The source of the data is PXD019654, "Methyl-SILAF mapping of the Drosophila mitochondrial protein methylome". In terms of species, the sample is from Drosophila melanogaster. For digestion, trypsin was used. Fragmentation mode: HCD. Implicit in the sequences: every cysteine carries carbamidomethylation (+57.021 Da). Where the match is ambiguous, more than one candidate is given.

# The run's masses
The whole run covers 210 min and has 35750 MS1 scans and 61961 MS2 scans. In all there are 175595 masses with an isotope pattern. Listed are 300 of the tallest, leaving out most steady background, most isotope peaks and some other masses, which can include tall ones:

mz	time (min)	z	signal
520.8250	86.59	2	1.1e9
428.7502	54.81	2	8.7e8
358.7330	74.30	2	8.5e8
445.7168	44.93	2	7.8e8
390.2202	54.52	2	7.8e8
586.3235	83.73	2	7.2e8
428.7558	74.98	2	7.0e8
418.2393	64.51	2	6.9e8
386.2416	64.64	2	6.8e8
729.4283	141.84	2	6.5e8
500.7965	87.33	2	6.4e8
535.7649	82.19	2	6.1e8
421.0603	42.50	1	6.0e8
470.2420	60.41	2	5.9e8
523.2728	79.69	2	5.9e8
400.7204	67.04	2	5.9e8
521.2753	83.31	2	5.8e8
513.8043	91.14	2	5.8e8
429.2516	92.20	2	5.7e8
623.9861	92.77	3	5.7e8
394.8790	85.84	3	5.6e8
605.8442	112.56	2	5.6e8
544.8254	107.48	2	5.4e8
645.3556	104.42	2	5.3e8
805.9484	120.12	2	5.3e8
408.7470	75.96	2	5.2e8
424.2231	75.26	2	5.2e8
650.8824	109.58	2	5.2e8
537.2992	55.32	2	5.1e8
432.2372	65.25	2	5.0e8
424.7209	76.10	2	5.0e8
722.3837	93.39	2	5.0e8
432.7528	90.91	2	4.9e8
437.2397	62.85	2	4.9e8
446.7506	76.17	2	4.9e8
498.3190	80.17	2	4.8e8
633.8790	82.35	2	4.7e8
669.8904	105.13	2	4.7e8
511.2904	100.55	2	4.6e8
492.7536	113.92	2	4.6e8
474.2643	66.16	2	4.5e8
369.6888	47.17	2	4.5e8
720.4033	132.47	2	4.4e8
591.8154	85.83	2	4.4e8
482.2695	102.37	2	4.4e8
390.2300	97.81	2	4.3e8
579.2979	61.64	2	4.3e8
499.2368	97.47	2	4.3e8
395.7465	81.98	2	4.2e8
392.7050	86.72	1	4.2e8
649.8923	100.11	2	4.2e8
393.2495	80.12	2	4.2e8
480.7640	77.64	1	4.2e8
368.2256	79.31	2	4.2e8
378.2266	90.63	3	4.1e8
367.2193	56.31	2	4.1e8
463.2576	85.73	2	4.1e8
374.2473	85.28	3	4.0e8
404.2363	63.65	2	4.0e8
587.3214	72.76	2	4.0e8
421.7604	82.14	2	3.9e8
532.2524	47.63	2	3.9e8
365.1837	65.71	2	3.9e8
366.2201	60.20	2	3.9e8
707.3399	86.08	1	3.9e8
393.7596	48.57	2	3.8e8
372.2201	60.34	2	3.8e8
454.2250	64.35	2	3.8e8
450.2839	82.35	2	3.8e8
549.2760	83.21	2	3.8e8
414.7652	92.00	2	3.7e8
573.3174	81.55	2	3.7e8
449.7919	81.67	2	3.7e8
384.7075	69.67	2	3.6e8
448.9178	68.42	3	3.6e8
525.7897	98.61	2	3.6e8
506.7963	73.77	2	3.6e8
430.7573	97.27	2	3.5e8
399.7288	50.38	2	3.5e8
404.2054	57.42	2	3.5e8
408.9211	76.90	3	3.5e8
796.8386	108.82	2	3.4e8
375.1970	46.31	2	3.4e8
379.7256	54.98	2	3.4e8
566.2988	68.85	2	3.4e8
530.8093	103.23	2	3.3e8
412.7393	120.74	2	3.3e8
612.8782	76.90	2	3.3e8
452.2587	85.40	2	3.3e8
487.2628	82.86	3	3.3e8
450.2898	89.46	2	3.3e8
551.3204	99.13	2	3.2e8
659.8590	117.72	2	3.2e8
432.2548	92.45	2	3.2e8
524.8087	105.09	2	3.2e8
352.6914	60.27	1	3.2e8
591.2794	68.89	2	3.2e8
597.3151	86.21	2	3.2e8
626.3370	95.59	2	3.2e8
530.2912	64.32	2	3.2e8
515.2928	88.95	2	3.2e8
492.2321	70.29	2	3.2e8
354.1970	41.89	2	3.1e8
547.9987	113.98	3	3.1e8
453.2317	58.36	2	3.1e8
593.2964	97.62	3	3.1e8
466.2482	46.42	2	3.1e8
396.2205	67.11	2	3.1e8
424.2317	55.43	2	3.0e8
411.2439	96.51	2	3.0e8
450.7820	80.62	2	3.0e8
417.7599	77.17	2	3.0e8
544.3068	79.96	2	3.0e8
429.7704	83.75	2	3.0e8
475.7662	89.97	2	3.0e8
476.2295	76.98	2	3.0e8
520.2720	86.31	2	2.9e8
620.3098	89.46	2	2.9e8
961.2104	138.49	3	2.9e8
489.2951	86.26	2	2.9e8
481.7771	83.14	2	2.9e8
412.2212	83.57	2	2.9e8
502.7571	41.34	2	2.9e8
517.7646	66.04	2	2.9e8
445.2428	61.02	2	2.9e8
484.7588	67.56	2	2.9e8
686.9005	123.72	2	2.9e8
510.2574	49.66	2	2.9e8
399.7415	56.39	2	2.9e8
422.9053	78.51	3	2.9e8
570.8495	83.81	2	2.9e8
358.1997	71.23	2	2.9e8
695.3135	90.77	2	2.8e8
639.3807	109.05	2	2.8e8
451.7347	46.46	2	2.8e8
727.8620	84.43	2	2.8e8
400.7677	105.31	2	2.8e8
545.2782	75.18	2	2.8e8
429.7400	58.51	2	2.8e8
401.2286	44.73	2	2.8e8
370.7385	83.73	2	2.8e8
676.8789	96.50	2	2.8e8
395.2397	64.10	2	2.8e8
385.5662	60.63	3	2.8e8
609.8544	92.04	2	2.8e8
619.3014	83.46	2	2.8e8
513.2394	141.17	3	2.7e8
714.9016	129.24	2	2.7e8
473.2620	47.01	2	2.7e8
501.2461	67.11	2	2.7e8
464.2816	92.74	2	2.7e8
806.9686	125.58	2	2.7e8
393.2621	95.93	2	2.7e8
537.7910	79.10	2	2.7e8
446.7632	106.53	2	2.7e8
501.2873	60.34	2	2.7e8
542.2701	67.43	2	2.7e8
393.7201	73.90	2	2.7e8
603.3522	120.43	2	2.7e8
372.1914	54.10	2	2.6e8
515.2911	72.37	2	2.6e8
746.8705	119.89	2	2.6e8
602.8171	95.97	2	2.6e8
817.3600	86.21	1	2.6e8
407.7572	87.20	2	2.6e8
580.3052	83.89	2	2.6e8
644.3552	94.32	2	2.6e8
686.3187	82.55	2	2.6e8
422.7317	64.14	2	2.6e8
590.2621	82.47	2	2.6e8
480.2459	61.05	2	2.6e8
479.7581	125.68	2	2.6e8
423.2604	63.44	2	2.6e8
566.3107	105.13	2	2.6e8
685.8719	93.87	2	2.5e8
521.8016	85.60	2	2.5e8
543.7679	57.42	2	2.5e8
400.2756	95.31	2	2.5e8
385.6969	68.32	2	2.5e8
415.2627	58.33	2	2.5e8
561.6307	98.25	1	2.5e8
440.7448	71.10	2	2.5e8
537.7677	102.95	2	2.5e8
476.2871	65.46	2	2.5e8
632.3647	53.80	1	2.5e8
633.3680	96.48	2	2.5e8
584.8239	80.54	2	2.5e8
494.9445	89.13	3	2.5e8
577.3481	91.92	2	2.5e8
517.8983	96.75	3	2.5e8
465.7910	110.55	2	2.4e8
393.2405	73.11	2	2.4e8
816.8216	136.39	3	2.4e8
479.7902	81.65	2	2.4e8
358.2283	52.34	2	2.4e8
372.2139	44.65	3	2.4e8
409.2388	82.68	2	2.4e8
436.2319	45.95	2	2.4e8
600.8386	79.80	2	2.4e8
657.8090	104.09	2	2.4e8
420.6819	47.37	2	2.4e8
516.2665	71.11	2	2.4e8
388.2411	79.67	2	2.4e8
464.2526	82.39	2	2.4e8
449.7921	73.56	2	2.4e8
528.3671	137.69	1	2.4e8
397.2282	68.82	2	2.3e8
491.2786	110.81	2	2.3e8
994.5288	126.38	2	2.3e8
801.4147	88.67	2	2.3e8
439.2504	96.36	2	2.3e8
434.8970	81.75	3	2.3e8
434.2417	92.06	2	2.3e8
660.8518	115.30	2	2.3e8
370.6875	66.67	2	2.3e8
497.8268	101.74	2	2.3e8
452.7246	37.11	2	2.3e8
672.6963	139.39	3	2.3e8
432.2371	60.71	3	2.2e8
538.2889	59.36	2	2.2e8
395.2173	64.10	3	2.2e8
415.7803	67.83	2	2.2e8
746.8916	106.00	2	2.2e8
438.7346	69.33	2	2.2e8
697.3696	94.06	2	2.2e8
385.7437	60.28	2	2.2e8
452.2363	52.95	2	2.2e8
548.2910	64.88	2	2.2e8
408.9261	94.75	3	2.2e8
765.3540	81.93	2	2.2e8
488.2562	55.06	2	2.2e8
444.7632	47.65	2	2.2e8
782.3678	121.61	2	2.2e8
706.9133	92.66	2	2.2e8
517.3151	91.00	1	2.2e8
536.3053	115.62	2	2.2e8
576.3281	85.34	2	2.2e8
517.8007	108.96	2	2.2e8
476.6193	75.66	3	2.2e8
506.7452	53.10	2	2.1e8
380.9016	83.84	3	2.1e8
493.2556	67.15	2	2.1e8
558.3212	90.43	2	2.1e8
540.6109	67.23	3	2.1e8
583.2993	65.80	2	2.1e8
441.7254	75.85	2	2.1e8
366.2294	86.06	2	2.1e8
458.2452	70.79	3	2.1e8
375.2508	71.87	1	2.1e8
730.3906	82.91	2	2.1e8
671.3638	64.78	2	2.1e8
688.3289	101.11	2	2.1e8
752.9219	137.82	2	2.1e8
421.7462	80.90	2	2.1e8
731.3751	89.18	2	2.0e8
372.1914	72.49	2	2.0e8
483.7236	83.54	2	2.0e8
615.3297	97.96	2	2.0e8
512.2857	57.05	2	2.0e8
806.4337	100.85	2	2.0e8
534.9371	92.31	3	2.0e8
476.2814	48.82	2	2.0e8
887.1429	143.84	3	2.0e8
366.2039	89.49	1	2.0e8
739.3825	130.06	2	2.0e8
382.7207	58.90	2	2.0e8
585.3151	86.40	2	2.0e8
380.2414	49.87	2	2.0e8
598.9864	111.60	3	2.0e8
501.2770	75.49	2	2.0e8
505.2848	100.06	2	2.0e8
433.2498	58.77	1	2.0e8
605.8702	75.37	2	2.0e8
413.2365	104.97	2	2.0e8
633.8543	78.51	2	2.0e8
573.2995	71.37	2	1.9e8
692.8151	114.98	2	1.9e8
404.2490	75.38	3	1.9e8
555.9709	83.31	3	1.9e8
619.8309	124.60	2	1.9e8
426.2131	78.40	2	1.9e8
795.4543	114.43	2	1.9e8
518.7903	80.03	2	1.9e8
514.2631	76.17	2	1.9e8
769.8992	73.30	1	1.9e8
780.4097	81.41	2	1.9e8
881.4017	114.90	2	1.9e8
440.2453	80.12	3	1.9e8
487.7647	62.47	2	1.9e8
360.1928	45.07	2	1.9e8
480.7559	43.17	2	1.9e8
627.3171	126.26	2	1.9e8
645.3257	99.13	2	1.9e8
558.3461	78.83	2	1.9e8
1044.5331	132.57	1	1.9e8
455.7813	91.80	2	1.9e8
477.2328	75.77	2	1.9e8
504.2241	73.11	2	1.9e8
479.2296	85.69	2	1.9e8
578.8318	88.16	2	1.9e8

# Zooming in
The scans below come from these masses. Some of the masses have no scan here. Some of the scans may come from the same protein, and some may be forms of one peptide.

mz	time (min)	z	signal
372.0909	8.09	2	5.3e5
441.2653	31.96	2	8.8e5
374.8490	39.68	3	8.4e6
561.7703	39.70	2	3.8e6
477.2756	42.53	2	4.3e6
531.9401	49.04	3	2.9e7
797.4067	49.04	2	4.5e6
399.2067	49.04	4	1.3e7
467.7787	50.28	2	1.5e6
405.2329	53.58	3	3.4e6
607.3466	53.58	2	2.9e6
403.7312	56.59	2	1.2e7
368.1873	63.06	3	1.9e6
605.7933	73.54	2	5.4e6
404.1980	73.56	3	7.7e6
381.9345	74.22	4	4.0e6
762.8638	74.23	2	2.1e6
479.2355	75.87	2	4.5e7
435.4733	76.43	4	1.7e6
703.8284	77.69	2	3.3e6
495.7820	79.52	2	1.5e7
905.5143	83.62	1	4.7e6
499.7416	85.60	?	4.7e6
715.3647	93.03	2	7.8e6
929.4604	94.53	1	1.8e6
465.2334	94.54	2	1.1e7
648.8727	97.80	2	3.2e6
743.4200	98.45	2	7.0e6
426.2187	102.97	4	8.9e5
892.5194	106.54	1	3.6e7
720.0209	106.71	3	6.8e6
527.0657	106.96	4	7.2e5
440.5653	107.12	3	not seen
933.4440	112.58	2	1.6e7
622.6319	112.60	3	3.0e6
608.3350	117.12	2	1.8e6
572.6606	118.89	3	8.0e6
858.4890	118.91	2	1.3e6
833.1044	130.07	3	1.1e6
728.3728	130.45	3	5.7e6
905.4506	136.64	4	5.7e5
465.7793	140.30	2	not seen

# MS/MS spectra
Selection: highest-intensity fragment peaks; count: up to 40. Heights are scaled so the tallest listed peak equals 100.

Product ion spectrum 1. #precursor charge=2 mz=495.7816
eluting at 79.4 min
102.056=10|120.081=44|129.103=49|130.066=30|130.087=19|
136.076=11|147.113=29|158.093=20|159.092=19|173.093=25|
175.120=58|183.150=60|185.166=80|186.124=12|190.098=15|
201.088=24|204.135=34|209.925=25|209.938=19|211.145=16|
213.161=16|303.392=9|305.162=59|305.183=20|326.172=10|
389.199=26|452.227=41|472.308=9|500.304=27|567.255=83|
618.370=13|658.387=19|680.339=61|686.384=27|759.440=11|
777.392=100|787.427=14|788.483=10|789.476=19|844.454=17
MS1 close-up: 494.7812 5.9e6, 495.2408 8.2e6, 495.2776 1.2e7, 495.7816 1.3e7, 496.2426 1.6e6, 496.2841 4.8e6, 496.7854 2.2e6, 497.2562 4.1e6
Best match: RMLVWTGK, probability 99%
From: UPF0389 protein CG9231 (CG9231, Q9VW12)
Peak assignments: {"129.103": "y1-H2O", "130.087": "y1-NH3", "147.113": "y1", "159.092": "W immonium", "186.124": "y2-H2O", "204.135": "y2", "305.183": "y3", "472.308": "a4", "500.304": "b4", "658.387": "a5", "686.384": "b5", "759.440": "a6", "787.427": "b6", "844.454": "b7"}

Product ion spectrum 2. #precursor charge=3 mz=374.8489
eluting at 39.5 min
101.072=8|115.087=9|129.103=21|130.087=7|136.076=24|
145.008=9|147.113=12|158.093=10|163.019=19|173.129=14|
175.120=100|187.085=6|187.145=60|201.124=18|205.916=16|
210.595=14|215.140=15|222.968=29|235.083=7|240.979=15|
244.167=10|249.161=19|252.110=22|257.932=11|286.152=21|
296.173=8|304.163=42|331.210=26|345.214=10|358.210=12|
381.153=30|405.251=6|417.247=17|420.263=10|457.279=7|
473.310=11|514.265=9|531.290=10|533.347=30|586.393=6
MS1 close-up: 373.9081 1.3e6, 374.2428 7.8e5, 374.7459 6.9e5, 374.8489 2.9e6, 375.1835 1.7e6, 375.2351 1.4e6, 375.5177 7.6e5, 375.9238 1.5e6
Best match: NHEPNNLER, probability 99%
From: UPF0389 protein CG9231 (CG9231, Q9VW12)
Peak assignments: {"158.093": "y1-NH3", "175.120": "y1", "235.083": "b2-NH3", "252.110": "b2", "286.152": "y2-H2O", "304.163": "y2", "381.153": "b3", "417.247": "y3", "514.265": "y4-NH3", "531.290": "y4"}

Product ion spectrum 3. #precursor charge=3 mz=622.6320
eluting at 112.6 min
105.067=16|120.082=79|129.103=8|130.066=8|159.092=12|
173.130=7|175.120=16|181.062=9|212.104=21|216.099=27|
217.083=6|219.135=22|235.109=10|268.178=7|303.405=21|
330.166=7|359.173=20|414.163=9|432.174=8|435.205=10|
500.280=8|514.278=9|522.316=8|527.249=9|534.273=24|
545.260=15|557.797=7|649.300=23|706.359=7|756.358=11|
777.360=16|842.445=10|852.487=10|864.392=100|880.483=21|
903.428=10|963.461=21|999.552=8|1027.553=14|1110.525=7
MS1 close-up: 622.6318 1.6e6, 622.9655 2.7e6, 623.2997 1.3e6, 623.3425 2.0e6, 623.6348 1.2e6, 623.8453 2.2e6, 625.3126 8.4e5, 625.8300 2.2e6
Best match: SQSEIPNFVSQDVMER, probability 99%
From: UPF0389 protein CG9231 (CG9231, Q9VW12)
Peak assignments: {"120.082": "F immonium", "175.120": "y1", "212.104": "internal-PN", "216.099": "b2", "217.083": "internal-SE", "330.166": "internal-SEI", "359.173": "internal-PNF", "414.163": "b4-H2O", "432.174": "b4", "435.205": "y3", "527.249": "b5-H2O", "534.273": "y4", "545.260": "b5", "649.300": "y5", "756.358": "b7", "777.360": "y6", "864.392": "y7", "903.428": "b8", "963.461": "y8", "1110.525": "y9"}

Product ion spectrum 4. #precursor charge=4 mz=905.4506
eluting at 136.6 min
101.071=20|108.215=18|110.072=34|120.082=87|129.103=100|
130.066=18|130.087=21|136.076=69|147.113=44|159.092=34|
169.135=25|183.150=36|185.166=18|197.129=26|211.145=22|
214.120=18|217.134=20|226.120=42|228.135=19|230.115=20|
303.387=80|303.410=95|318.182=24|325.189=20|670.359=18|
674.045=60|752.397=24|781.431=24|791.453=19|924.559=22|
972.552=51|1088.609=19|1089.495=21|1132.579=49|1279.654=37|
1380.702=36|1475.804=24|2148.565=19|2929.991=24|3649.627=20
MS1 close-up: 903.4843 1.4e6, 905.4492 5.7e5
Best match: no reliable match
Several fragments fit a peptide of similar m/z: LGFLTFCPTNLGTTIR, 2+, precursor 905.99. Ions: b3 318.182, y9 972.552, y10 1132.579, y11 1279.654, y12 1380.702

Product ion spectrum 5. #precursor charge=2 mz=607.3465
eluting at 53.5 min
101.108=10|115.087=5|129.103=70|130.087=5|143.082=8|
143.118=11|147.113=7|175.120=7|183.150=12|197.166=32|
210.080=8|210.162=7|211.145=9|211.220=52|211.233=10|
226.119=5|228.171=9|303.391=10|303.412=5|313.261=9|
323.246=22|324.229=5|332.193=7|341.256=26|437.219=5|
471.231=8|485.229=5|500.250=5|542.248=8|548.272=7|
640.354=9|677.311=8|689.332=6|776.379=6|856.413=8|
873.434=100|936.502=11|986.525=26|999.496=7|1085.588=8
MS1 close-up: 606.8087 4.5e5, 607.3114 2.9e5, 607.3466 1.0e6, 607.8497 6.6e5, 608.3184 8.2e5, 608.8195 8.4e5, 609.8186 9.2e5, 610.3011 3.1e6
Best match: KVIPVETDANK, probability 99%
From: Large ribosomal subunit protein mL54 (mRpL54, Q8T9B2)
Peak assignments: {"101.108": "a1", "129.103": "y1-H2O", "130.087": "y1-NH3", "147.113": "y1", "210.162": "b2-H2O", "211.145": "b2-NH3", "228.171": "b2", "313.261": "a3", "323.246": "b3-H2O", "324.229": "b3-NH3", "332.193": "y3", "341.256": "b3", "437.219": "y8++", "542.248": "internal-PVETD", "548.272": "y5", "677.311": "y6", "776.379": "y7", "856.413": "y8-NH3", "873.434": "y8", "936.502": "b9-NH3", "986.525": "y9", "1085.588": "y10"}

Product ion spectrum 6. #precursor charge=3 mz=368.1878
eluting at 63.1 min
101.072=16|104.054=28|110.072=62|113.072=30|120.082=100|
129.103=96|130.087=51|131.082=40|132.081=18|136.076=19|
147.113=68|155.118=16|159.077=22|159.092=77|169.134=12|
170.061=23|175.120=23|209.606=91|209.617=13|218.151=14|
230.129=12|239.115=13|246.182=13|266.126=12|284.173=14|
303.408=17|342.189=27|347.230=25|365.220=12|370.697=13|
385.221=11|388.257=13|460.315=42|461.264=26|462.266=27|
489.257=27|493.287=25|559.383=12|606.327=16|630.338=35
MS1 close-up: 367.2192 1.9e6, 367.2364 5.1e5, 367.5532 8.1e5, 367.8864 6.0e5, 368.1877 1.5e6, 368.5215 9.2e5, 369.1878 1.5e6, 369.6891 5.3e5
Best match: GTWQHQFAK, probability 99%
From: GH08104p (Spn42Da, Q8MPN7)
Peak assignments: {"101.072": "Q immonium", "110.072": "H immonium", "120.082": "F immonium", "129.103": "y1-H2O", "130.087": "y1-NH3", "131.082": "a2", "147.113": "y1", "159.077": "b2", "159.092": "W immonium", "218.151": "y2", "365.220": "y3", "630.338": "y5"}

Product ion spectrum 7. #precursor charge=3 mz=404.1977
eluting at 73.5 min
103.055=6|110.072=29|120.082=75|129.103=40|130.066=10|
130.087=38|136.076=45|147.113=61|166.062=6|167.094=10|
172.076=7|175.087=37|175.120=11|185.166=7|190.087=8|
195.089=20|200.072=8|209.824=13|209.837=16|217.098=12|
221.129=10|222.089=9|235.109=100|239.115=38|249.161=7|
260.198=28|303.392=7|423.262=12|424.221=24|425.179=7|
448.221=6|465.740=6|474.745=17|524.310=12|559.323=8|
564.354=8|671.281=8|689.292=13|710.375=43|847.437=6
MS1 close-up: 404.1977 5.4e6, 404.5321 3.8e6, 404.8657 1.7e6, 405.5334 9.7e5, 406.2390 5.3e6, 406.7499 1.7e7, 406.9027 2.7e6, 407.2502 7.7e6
Best match: DFTHGETYIK, probability 99%
From: GEO07594p1 (mRpS17, Q9W199)
Peak assignments: {"110.072": "H immonium", "120.082": "F immonium", "129.103": "y1-H2O", "130.087": "y1-NH3", "136.076": "Y immonium", "147.113": "y1", "167.094": "internal-HG-CO", "195.089": "internal-HG", "235.109": "a2", "239.115": "internal-TH", "260.198": "y2", "423.262": "y3", "424.221": "y7++", "425.179": "internal-THGE", "465.740": "y8-H2O++", "474.745": "y8++", "524.310": "y4", "710.375": "y6", "847.437": "y7"}

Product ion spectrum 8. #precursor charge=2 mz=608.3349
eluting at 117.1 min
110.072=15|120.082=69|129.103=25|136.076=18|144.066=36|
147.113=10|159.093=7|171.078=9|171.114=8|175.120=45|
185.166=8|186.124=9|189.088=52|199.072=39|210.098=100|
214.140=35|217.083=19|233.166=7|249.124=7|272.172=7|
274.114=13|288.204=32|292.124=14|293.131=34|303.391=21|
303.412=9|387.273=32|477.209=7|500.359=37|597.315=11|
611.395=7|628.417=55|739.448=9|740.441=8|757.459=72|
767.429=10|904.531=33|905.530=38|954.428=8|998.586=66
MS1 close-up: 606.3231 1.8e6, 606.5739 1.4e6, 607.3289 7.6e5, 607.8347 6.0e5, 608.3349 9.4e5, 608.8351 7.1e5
Best match: no confident match

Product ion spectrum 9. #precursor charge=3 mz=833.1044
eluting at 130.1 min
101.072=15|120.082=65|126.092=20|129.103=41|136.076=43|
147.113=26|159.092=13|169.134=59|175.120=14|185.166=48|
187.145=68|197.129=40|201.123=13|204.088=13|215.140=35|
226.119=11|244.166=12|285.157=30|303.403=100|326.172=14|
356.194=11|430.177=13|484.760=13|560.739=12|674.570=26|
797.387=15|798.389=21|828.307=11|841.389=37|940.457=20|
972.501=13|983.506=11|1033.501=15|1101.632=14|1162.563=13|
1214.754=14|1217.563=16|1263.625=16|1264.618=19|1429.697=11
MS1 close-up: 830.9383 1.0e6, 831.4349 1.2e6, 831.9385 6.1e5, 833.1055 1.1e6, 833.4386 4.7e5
Best match: VIPVETDANKLVNYVCGSNYLK isolated at M+1, probability 60%; else something else, probability 40%
From: Large ribosomal subunit protein mL54 (mRpL54, Q8T9B2), if the peptide is right
Peak assignments: {"129.103": "y1-H2O", "136.076": "Y immonium", "147.113": "y1", "185.166": "a2", "326.172": "internal-PVE", "841.389": "y7", "940.457": "y8", "1217.563": "y10"}

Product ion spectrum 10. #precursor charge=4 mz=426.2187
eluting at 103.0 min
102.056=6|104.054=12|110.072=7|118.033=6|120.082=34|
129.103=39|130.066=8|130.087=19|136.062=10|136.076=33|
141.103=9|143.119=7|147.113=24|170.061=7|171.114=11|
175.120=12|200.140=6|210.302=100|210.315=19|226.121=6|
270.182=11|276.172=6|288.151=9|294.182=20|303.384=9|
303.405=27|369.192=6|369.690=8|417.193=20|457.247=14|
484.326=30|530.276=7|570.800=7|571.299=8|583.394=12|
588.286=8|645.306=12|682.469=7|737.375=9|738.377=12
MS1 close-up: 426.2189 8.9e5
Best match: RMELDKNLNMYFK, probability 99%
From: GEO07594p1 (mRpS17, Q9W199)
Peak assignments: {"102.056": "E immonium", "104.054": "M immonium", "120.082": "F immonium", "129.103": "y1-H2O", "130.087": "y1-NH3", "136.062": "b2-NH3++", "136.076": "Y immonium", "147.113": "y1", "276.172": "y2-H2O", "288.151": "b2", "294.182": "y2", "417.193": "b3", "457.247": "y3", "530.276": "b4", "588.286": "y4", "645.306": "b5"}

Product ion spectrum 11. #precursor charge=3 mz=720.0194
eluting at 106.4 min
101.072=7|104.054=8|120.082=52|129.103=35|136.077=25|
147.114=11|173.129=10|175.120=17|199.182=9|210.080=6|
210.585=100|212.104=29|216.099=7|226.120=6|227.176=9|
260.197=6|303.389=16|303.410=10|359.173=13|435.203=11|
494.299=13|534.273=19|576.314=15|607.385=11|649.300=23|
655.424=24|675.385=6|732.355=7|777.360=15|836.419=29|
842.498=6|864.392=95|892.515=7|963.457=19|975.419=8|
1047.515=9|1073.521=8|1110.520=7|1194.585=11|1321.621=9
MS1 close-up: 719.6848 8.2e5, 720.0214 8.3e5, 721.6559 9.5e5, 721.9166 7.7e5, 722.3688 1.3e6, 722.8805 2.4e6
Best match: YKSQSEIPNFVSQDVMER isolated at M+1, probability 99%
From: UPF0389 protein CG9231 (CG9231, Q9VW12)
Peak assignments: {"101.072": "Q immonium", "104.054": "M immonium", "120.082": "F immonium", "136.077": "Y immonium", "175.120": "y1", "212.104": "internal-PN", "216.099": "internal-SQ", "359.173": "internal-PNF", "435.203": "y3", "534.273": "y4", "649.300": "y5", "777.360": "y6", "836.419": "b7", "864.392": "y7", "963.457": "y8", "1047.515": "b9", "1110.520": "y9", "1194.585": "b10", "1321.621": "y11"}

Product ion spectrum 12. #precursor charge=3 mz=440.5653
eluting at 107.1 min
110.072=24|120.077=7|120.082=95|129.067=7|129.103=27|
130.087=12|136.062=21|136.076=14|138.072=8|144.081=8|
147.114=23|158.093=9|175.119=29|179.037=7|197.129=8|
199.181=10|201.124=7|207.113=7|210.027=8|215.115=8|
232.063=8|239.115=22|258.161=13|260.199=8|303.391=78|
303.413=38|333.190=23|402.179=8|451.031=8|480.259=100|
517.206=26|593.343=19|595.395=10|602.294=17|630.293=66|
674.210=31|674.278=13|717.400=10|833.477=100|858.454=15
Best match: THYDLPIFTGR, probability 99%
From: GH08104p (Spn42Da, Q8MPN7)
Peak assignments: {"110.072": "H immonium", "120.082": "F immonium", "136.076": "Y immonium", "158.093": "y1-NH3", "175.119": "y1", "215.115": "y2-NH3", "239.115": "b2", "333.190": "y3", "402.179": "b3", "480.259": "y4", "517.206": "b4", "593.343": "y5", "602.294": "a5", "630.293": "b5"}

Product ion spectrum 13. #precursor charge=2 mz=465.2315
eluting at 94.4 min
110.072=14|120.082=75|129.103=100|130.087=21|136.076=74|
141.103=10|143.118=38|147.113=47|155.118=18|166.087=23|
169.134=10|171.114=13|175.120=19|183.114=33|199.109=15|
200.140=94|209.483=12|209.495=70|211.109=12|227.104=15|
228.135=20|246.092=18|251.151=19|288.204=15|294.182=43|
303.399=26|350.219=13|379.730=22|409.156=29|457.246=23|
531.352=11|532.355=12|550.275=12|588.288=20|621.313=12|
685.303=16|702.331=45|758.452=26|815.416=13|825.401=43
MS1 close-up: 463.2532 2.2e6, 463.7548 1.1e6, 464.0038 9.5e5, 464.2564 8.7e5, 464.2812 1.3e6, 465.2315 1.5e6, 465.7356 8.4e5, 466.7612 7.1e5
Relative to scan 10, this peptide measures about 772.40 Da lighter. Recurring here: scan 10's y1, y2, y3 and y4.
Best match: NLNMYFK, probability 99%
From: GEO07594p1 (mRpS17, Q9W199)
Peak assignments: {"120.082": "F immonium", "129.103": "y1-H2O", "130.087": "y1-NH3", "136.076": "Y immonium", "147.113": "y1", "200.140": "a2", "211.109": "b2-NH3", "228.135": "b2", "246.092": "internal-NM", "294.182": "y2", "409.156": "internal-NMY", "457.246": "y3", "588.288": "y4", "685.303": "y5-NH3", "702.331": "y5", "815.416": "y6"}

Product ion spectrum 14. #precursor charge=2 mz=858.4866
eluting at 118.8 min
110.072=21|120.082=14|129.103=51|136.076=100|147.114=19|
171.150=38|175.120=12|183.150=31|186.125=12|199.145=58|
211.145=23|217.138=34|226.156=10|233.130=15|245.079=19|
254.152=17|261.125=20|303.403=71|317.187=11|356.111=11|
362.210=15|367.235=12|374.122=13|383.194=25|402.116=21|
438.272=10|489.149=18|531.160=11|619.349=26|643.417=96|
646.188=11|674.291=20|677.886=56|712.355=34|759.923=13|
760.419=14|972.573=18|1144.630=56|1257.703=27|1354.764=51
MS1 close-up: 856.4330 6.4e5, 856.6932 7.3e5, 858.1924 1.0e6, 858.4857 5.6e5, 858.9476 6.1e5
Best match: VVYPLGDITDPLTGKK, probability 90%
From: GEO07594p1 (mRpS17, Q9W199)
Peak assignments: {"129.103": "y1-H2O", "136.076": "Y immonium", "147.114": "y1", "171.150": "a2", "183.150": "internal-PL-CO", "186.125": "internal-GK", "199.145": "b2", "211.145": "internal-PL", "233.130": "internal-YP-CO", "261.125": "internal-YP", "362.210": "b3", "383.194": "internal-PLGD", "643.417": "y6", "677.886": "y13++", "972.573": "y9", "1144.630": "y11", "1257.703": "y12", "1354.764": "y13"}

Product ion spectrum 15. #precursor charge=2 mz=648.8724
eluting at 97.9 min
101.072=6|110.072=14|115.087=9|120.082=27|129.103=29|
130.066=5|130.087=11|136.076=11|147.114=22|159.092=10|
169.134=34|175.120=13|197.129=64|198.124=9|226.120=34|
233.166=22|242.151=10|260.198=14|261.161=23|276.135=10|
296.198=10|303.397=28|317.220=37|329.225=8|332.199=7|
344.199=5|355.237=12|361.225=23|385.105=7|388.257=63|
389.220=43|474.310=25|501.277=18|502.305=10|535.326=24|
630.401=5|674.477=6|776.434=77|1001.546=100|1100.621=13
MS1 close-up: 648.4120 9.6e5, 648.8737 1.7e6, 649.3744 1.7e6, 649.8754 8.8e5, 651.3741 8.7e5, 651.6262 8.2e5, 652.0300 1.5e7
Best match: VPVPQPYEVIR, probability 90%
From: HL02234p (Vajk3, Q9V3Z9)
Peak assignments: {"101.072": "Q immonium", "136.076": "Y immonium", "169.134": "a2", "175.120": "y1", "197.129": "b2", "296.198": "b3", "501.277": "y8++", "776.434": "y6", "1001.546": "y8", "1100.621": "y9"}

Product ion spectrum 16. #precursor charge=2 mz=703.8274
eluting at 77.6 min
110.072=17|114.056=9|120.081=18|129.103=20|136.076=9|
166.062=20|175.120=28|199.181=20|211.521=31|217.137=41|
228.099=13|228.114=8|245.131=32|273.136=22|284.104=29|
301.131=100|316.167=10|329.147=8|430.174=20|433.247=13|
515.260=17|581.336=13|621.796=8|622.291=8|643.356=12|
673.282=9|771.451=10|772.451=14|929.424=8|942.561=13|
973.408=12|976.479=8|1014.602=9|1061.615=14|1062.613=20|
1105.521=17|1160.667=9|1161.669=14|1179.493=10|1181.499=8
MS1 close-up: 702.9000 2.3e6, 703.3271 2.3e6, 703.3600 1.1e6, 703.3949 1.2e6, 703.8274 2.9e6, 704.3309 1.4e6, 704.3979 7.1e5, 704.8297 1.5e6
Best match: YHEDGKDQPFAV isolated at M+1, probability 80%; else something else, probability 20%
From: GEO07594p1 (mRpS17, Q9W199), if the peptide is right
Peak assignments: {"110.072": "H immonium", "120.081": "F immonium", "136.076": "Y immonium", "273.136": "a2", "301.131": "b2", "316.167": "internal-PFA", "430.174": "b3", "433.247": "y4", "621.796": "y11++", "973.408": "b8", "976.479": "y9", "1105.521": "y10"}

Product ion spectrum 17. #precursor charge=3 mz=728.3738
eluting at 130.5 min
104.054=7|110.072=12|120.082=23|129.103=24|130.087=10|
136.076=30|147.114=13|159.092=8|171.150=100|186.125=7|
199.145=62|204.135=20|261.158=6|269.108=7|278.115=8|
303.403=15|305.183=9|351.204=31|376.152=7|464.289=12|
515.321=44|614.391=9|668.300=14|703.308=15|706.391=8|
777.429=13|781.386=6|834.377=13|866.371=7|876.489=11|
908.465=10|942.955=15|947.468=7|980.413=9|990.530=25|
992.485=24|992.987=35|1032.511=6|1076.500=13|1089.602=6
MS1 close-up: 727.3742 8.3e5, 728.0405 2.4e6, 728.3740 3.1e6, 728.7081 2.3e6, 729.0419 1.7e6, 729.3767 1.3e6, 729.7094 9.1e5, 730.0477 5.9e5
Best match: VVVGNYREDIEMANQLFGK isolated at M+1, probability 99%
From: GEO07594p1 (mRpS17, Q9W199)
Peak assignments: {"104.054": "M immonium", "120.082": "F immonium", "129.103": "y1-H2O", "130.087": "y1-NH3", "136.076": "Y immonium", "147.114": "y1", "171.150": "a2", "186.125": "y2-H2O", "199.145": "b2", "204.135": "y2", "278.115": "internal-NY", "351.204": "y3", "464.289": "y4", "706.391": "y6", "777.429": "y7", "908.465": "y8", "942.955": "y16++", "992.485": "y17++", "992.987": "y17++ isotope", "1032.511": "b9"}

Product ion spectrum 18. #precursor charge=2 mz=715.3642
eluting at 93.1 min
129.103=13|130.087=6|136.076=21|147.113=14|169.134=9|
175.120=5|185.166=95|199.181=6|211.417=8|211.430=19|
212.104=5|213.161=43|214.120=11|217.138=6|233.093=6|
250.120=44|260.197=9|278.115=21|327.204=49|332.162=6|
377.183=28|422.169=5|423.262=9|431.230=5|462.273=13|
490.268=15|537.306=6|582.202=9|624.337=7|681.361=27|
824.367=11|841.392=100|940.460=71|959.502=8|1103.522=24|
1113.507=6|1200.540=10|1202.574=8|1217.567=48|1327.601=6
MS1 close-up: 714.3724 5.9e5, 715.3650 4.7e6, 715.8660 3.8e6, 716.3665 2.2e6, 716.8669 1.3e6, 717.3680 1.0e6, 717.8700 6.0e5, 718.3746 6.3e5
Best match: LVNYVCGSNYLK, probability 99%
From: Large ribosomal subunit protein mL54 (mRpL54, Q8T9B2)
Peak assignments: {"129.103": "y1-H2O", "130.087": "y1-NH3", "136.076": "Y immonium", "147.113": "y1", "185.166": "a2", "213.161": "b2", "214.120": "internal-VN", "250.120": "internal-NY-CO", "260.197": "y2", "278.115": "internal-NY", "327.204": "b3", "377.183": "internal-VNY", "422.169": "internal-GSNY", "423.262": "y3", "462.273": "a4", "490.268": "b4", "537.306": "y4", "624.337": "y5", "681.361": "y6", "824.367": "y7-NH3", "841.392": "y7", "940.460": "y8", "1103.522": "y9", "1200.540": "y10-NH3", "1217.567": "y10"}

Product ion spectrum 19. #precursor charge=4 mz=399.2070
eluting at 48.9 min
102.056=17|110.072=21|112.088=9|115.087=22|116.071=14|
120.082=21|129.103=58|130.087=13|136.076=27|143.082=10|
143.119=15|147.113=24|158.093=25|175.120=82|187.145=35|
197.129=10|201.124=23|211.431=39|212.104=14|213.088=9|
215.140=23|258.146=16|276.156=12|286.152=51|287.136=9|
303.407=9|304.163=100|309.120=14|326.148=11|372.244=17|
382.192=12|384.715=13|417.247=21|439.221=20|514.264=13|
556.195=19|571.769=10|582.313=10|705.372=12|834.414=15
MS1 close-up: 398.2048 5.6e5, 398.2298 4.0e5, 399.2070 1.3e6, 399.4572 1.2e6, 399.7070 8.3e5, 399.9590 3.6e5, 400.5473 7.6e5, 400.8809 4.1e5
Relative to scan 2, the neutral mass is about 471.27 Da heavier. Shared peaks include scan 2's y1, y2 and y3.
Best match: ETIKNHEPNNLER, probability 90%
From: UPF0389 protein CG9231 (CG9231, Q9VW12)
Peak assignments: {"102.056": "a1", "110.072": "H immonium", "112.088": "R-NH3 immonium", "158.093": "y1-NH3", "175.120": "y1", "187.145": "internal-TI-CO", "197.129": "internal-TI-H2O", "212.104": "internal-PN", "213.088": "b2-H2O", "215.140": "internal-TI", "286.152": "y2-H2O", "287.136": "y2-NH3", "304.163": "y2", "326.148": "internal-PNN", "417.247": "y3", "514.264": "y4-NH3", "705.372": "b6-H2O", "834.414": "b7-H2O"}

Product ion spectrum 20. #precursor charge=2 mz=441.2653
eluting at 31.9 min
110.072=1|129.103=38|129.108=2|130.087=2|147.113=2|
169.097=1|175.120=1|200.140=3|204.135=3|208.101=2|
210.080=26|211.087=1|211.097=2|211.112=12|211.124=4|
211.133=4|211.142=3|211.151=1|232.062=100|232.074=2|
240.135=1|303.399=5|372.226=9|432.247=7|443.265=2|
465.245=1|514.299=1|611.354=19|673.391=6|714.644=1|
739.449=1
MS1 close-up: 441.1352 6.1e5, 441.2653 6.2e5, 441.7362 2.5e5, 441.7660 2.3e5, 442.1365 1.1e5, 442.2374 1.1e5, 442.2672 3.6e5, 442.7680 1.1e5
Best match: AAKPAAPAGK, probability 99%
From: Large ribosomal subunit protein mL54 (mRpL54, Q8T9B2)
Peak assignments: {"129.103": "y1-H2O", "130.087": "y1-NH3", "147.113": "y1", "204.135": "y2", "211.133": "b5-H2O++", "372.226": "y4", "443.265": "y5", "514.299": "y6", "611.354": "y7", "739.449": "y8"}

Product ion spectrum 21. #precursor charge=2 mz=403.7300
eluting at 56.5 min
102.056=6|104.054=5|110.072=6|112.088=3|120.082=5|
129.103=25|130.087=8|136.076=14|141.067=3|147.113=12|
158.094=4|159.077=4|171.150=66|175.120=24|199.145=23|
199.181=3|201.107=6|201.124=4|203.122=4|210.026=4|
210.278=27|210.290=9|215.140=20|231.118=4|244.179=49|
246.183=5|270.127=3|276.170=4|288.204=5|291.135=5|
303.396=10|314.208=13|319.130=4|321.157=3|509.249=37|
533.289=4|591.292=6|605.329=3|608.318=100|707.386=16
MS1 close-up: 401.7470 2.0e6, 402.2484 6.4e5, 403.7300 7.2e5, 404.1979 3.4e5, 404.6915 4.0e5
Best match: VVVGNYR, probability 99%
From: GEO07594p1 (mRpS17, Q9W199)
Peak assignments: {"112.088": "R-NH3 immonium", "136.076": "Y immonium", "158.094": "y1-NH3", "171.150": "a2", "175.120": "y1", "199.145": "b2", "321.157": "y2-NH3", "509.249": "y4", "591.292": "y5-NH3", "608.318": "y5", "707.386": "y6"}

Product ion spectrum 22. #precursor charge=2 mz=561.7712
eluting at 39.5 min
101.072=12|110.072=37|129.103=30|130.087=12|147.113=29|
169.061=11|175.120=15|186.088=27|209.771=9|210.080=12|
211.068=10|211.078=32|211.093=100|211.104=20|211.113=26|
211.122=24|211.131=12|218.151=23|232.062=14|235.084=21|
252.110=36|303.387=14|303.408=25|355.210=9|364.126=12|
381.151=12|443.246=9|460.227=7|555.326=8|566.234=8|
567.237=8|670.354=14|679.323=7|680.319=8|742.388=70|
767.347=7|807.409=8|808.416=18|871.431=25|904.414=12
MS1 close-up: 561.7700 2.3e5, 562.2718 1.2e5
Same neutral mass as scan 2, in a different charge state and at about the same time. Shared peaks include scan 2's b2, b3 and y1.
Best match: NHEPNNLER, probability 90%
From: UPF0389 protein CG9231 (CG9231, Q9VW12)
Peak assignments: {"110.072": "H immonium", "175.120": "y1", "235.084": "b2-NH3", "252.110": "b2", "364.126": "b3-NH3", "381.151": "b3", "742.388": "y6", "871.431": "y7"}

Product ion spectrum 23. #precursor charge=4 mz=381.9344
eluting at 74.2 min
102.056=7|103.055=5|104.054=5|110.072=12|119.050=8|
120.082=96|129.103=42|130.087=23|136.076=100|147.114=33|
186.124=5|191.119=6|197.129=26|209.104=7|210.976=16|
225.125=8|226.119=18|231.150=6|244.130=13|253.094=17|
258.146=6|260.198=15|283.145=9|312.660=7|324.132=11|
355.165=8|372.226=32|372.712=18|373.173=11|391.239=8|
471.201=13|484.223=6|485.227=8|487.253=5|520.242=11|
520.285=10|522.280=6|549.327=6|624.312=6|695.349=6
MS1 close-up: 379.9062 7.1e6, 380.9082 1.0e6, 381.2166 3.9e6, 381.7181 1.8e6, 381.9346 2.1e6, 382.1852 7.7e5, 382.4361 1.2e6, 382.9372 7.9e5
Best match: KDEFYFAHDPQK, probability 99%
From: GEO07594p1 (mRpS17, Q9W199)
Peak assignments: {"102.056": "E immonium", "110.072": "H immonium", "120.082": "F immonium", "129.103": "y1-H2O", "130.087": "y1-NH3", "136.076": "Y immonium", "147.114": "y1", "209.104": "internal-AH", "226.119": "b2-H2O", "244.130": "b2", "253.094": "internal-HD", "258.146": "y2-NH3", "312.660": "y5++", "324.132": "internal-AHD", "355.165": "b3-H2O", "372.226": "y3", "373.173": "b3", "471.201": "internal-FAHD", "487.253": "y4", "520.242": "b4", "624.312": "y5", "695.349": "y6"}

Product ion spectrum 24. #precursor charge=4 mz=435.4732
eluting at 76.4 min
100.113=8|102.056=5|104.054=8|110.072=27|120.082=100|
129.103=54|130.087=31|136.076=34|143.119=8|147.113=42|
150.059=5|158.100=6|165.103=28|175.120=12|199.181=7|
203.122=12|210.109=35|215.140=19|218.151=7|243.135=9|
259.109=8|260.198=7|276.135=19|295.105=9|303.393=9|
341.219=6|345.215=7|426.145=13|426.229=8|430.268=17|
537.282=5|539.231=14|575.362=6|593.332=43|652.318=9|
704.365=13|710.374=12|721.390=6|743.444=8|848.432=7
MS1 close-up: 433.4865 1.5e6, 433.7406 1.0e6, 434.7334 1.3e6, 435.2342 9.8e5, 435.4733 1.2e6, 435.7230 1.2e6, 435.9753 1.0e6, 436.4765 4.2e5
Relative to scan 7, the neutral mass is about 528.29 Da heavier. Shared peaks include that scan's y1, y2 and y6.
Best match: LEGTKDFTHGETYIK, probability 90%
From: GEO07594p1 (mRpS17, Q9W199)
Peak assignments: {"102.056": "E immonium", "110.072": "H immonium", "120.082": "F immonium", "129.103": "y1-H2O", "130.087": "y1-NH3", "136.076": "Y immonium", "147.113": "y1", "215.140": "a2", "243.135": "b2", "260.198": "y2", "710.374": "y6"}

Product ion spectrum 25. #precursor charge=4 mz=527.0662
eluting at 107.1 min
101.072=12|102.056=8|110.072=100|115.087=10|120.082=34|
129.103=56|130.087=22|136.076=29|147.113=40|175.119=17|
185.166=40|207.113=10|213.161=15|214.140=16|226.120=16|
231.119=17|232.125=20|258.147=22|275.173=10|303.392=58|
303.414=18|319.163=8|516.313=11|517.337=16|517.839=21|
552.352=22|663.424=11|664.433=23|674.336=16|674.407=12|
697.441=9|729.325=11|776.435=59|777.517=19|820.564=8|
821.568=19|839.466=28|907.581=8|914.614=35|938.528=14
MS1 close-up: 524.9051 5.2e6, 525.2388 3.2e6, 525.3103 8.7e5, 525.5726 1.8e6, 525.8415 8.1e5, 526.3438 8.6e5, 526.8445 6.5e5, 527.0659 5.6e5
Best match: RVPVEVKVPVPQPYEVIR isolated at M+1, probability 65%; else something else, probability 35%
From: HL02234p (Vajk3, Q9V3Z9), if the peptide is right
Peak assignments: {"101.072": "Q immonium", "102.056": "E immonium", "136.076": "Y immonium", "175.119": "y1", "516.313": "y4", "552.352": "b10++", "776.435": "y6", "907.581": "b8"}

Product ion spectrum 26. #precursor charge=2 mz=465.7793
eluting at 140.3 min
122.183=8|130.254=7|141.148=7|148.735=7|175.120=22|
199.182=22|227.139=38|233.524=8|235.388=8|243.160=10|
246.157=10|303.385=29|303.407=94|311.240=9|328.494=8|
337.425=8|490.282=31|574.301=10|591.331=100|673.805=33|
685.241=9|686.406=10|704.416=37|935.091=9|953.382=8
Best match: [+42.0106]-ALLTMIAR, probability 99%
From: Secretory 22, isoform B (Sec22, M9PGI6)
Peak assignments: {"175.120": "y1", "227.139": "b2", "246.157": "y2", "490.282": "y4", "574.301": "y5-NH3", "591.331": "y5", "686.406": "y6-H2O", "704.416": "y6"}

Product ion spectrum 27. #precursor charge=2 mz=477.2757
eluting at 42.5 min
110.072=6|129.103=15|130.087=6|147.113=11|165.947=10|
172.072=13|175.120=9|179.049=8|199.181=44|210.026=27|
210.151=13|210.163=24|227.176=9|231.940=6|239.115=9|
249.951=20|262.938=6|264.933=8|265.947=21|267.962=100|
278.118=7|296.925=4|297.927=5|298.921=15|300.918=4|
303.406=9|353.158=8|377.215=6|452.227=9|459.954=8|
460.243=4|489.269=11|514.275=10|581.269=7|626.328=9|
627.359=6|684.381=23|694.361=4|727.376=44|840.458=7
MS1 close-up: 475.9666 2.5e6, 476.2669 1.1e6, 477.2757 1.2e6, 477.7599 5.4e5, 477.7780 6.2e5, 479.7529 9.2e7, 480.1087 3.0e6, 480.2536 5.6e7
Best match: LITHNVEK, probability 99%
From: GEO07594p1 (mRpS17, Q9W199)
Peak assignments: {"110.072": "H immonium", "129.103": "y1-H2O", "130.087": "y1-NH3", "147.113": "y1", "199.181": "a2", "227.176": "b2", "353.158": "internal-THN", "452.227": "internal-THNV", "489.269": "y4", "626.328": "y5", "727.376": "y6", "840.458": "y7"}

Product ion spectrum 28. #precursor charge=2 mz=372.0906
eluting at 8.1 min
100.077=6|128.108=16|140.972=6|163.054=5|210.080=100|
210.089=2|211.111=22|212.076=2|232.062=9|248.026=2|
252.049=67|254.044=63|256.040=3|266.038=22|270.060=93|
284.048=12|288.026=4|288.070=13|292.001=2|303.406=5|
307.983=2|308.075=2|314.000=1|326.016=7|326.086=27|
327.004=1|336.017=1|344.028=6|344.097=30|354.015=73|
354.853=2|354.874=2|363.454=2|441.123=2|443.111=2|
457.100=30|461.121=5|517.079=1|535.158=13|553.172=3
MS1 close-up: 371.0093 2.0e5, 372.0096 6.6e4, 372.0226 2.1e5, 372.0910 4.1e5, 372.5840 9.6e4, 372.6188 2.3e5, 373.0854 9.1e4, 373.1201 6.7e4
Best match: no confident match

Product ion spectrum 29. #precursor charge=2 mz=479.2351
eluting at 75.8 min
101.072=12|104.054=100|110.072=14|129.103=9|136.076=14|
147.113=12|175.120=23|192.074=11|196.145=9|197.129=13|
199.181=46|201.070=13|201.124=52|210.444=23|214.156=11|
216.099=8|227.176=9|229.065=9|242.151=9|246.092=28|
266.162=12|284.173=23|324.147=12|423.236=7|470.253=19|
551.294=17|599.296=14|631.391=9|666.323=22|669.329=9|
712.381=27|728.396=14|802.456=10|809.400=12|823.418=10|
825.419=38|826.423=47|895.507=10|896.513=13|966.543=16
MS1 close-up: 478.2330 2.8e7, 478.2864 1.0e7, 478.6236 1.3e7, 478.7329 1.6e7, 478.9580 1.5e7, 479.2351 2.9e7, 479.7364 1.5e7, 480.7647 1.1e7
Best match: MNLEWHK, probability 99%
From: UPF0389 protein CG9231 (CG9231, Q9VW12)
Peak assignments: {"104.054": "M immonium", "110.072": "H immonium", "129.103": "y1-H2O", "147.113": "y1", "229.065": "b2-NH3", "246.092": "b2", "266.162": "y2-H2O", "284.173": "y2", "470.253": "y3", "599.296": "y4", "712.381": "y5", "809.400": "y6-NH3", "826.423": "y6"}

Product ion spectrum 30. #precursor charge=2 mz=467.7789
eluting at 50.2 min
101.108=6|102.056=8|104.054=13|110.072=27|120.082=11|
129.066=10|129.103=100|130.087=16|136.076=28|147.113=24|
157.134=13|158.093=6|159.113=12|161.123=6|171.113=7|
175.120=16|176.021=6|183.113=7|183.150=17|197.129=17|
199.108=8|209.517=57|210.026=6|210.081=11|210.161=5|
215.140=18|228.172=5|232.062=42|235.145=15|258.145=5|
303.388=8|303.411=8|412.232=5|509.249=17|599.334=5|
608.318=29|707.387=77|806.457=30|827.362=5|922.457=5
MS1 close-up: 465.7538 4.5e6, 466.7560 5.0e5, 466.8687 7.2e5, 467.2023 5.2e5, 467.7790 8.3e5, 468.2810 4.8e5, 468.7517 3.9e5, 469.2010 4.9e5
Against scan 21, this peptide measures about 128.10 Da heavier. Recurring here: scan 21's y1, y4, y5 and y6.
Best match: KVVVGNYR, probability 99%
From: GEO07594p1 (mRpS17, Q9W199)
Peak assignments: {"101.108": "a1", "136.076": "Y immonium", "158.093": "y1-NH3", "175.120": "y1", "210.161": "b2-H2O", "228.172": "b2", "509.249": "y4", "608.318": "y5", "707.387": "y6", "806.457": "y7"}

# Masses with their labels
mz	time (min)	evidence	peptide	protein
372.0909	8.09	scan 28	unassigned	-
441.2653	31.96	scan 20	AAKPAAPAGK	mRpL54
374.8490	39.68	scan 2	NHEPNNLER	CG9231
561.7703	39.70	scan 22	NHEPNNLER	CG9231
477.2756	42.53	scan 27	LITHNVEK	mRpS17
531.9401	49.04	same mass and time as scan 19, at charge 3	ETIKNHEPNNLER	CG9231
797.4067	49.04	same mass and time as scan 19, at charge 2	ETIKNHEPNNLER	CG9231
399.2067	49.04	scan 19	ETIKNHEPNNLER	CG9231
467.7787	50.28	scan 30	KVVVGNYR	mRpS17
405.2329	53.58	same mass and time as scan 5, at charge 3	KVIPVETDANK	mRpL54
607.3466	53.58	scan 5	KVIPVETDANK	mRpL54
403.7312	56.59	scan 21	VVVGNYR	mRpS17
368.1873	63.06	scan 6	GTWQHQFAK	Spn42Da
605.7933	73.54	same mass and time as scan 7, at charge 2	DFTHGETYIK	mRpS17
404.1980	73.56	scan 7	DFTHGETYIK	mRpS17
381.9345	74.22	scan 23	KDEFYFAHDPQK	mRpS17
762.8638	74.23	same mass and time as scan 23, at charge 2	KDEFYFAHDPQK	mRpS17
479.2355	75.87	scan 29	MNLEWHK	CG9231
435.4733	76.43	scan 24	LEGTKDFTHGETYIK	mRpS17
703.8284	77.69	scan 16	YHEDGKDQPFAV isolated at M+1 (uncertain)	mRpS17, if the peptide is right
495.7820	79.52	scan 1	RMLVWTGK	CG9231
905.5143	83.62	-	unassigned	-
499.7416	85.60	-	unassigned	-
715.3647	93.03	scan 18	LVNYVCGSNYLK	mRpL54
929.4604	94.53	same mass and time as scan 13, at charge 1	NLNMYFK	mRpS17
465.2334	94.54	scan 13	NLNMYFK	mRpS17
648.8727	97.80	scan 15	VPVPQPYEVIR	Vajk3
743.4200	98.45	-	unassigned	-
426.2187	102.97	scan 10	RMELDKNLNMYFK	mRpS17
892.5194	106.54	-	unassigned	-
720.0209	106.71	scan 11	YKSQSEIPNFVSQDVMER isolated at M+1	CG9231
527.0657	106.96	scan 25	RVPVEVKVPVPQPYEVIR isolated at M+1 (uncertain)	Vajk3, if the peptide is right
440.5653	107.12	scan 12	THYDLPIFTGR	Spn42Da
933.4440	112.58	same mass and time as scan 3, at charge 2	SQSEIPNFVSQDVMER	CG9231
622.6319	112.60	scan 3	SQSEIPNFVSQDVMER	CG9231
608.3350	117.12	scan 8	unassigned	-
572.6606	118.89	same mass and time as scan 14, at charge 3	VVYPLGDITDPLTGKK	mRpS17
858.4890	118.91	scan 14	VVYPLGDITDPLTGKK	mRpS17
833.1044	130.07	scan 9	VIPVETDANKLVNYVCGSNYLK isolated at M+1 (uncertain)	mRpL54, if the peptide is right
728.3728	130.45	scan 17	VVVGNYREDIEMANQLFGK isolated at M+1	mRpS17
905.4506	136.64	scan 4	unassigned	-
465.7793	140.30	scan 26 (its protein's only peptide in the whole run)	[+42.0106]-ALLTMIAR	Sec22 (rests on one peptide)

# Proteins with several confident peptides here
- Scans 1, 2, 3, 11, 19, 22 and 29: 6 peptides of UPF0389 protein CG9231 (CG9231, Q9VW12). These scans cover residues 24-62 and 103-109 of its 125 residues.
- Scans 5, 18 and 20: 3 peptides of Large ribosomal subunit protein mL54 (mRpL54, Q8T9B2). These scans cover residues 28-37 and 51-73 of its 132 residues. Scan 9 may belong here too.
- Scans 6 and 12: 2 peptides of GH08104p (Spn42Da, Q8MPN7). These scans cover residues 204-212 and 393-403 of its 406 residues.
- Scans 7, 10, 13, 14, 17, 21, 23, 24, 27 and 30: 10 peptides of GEO07594p1 (mRpS17, Q9W199). These scans cover residues 27-51, 71-113 and 129-143 of its 155 residues. Scan 16 may belong here too.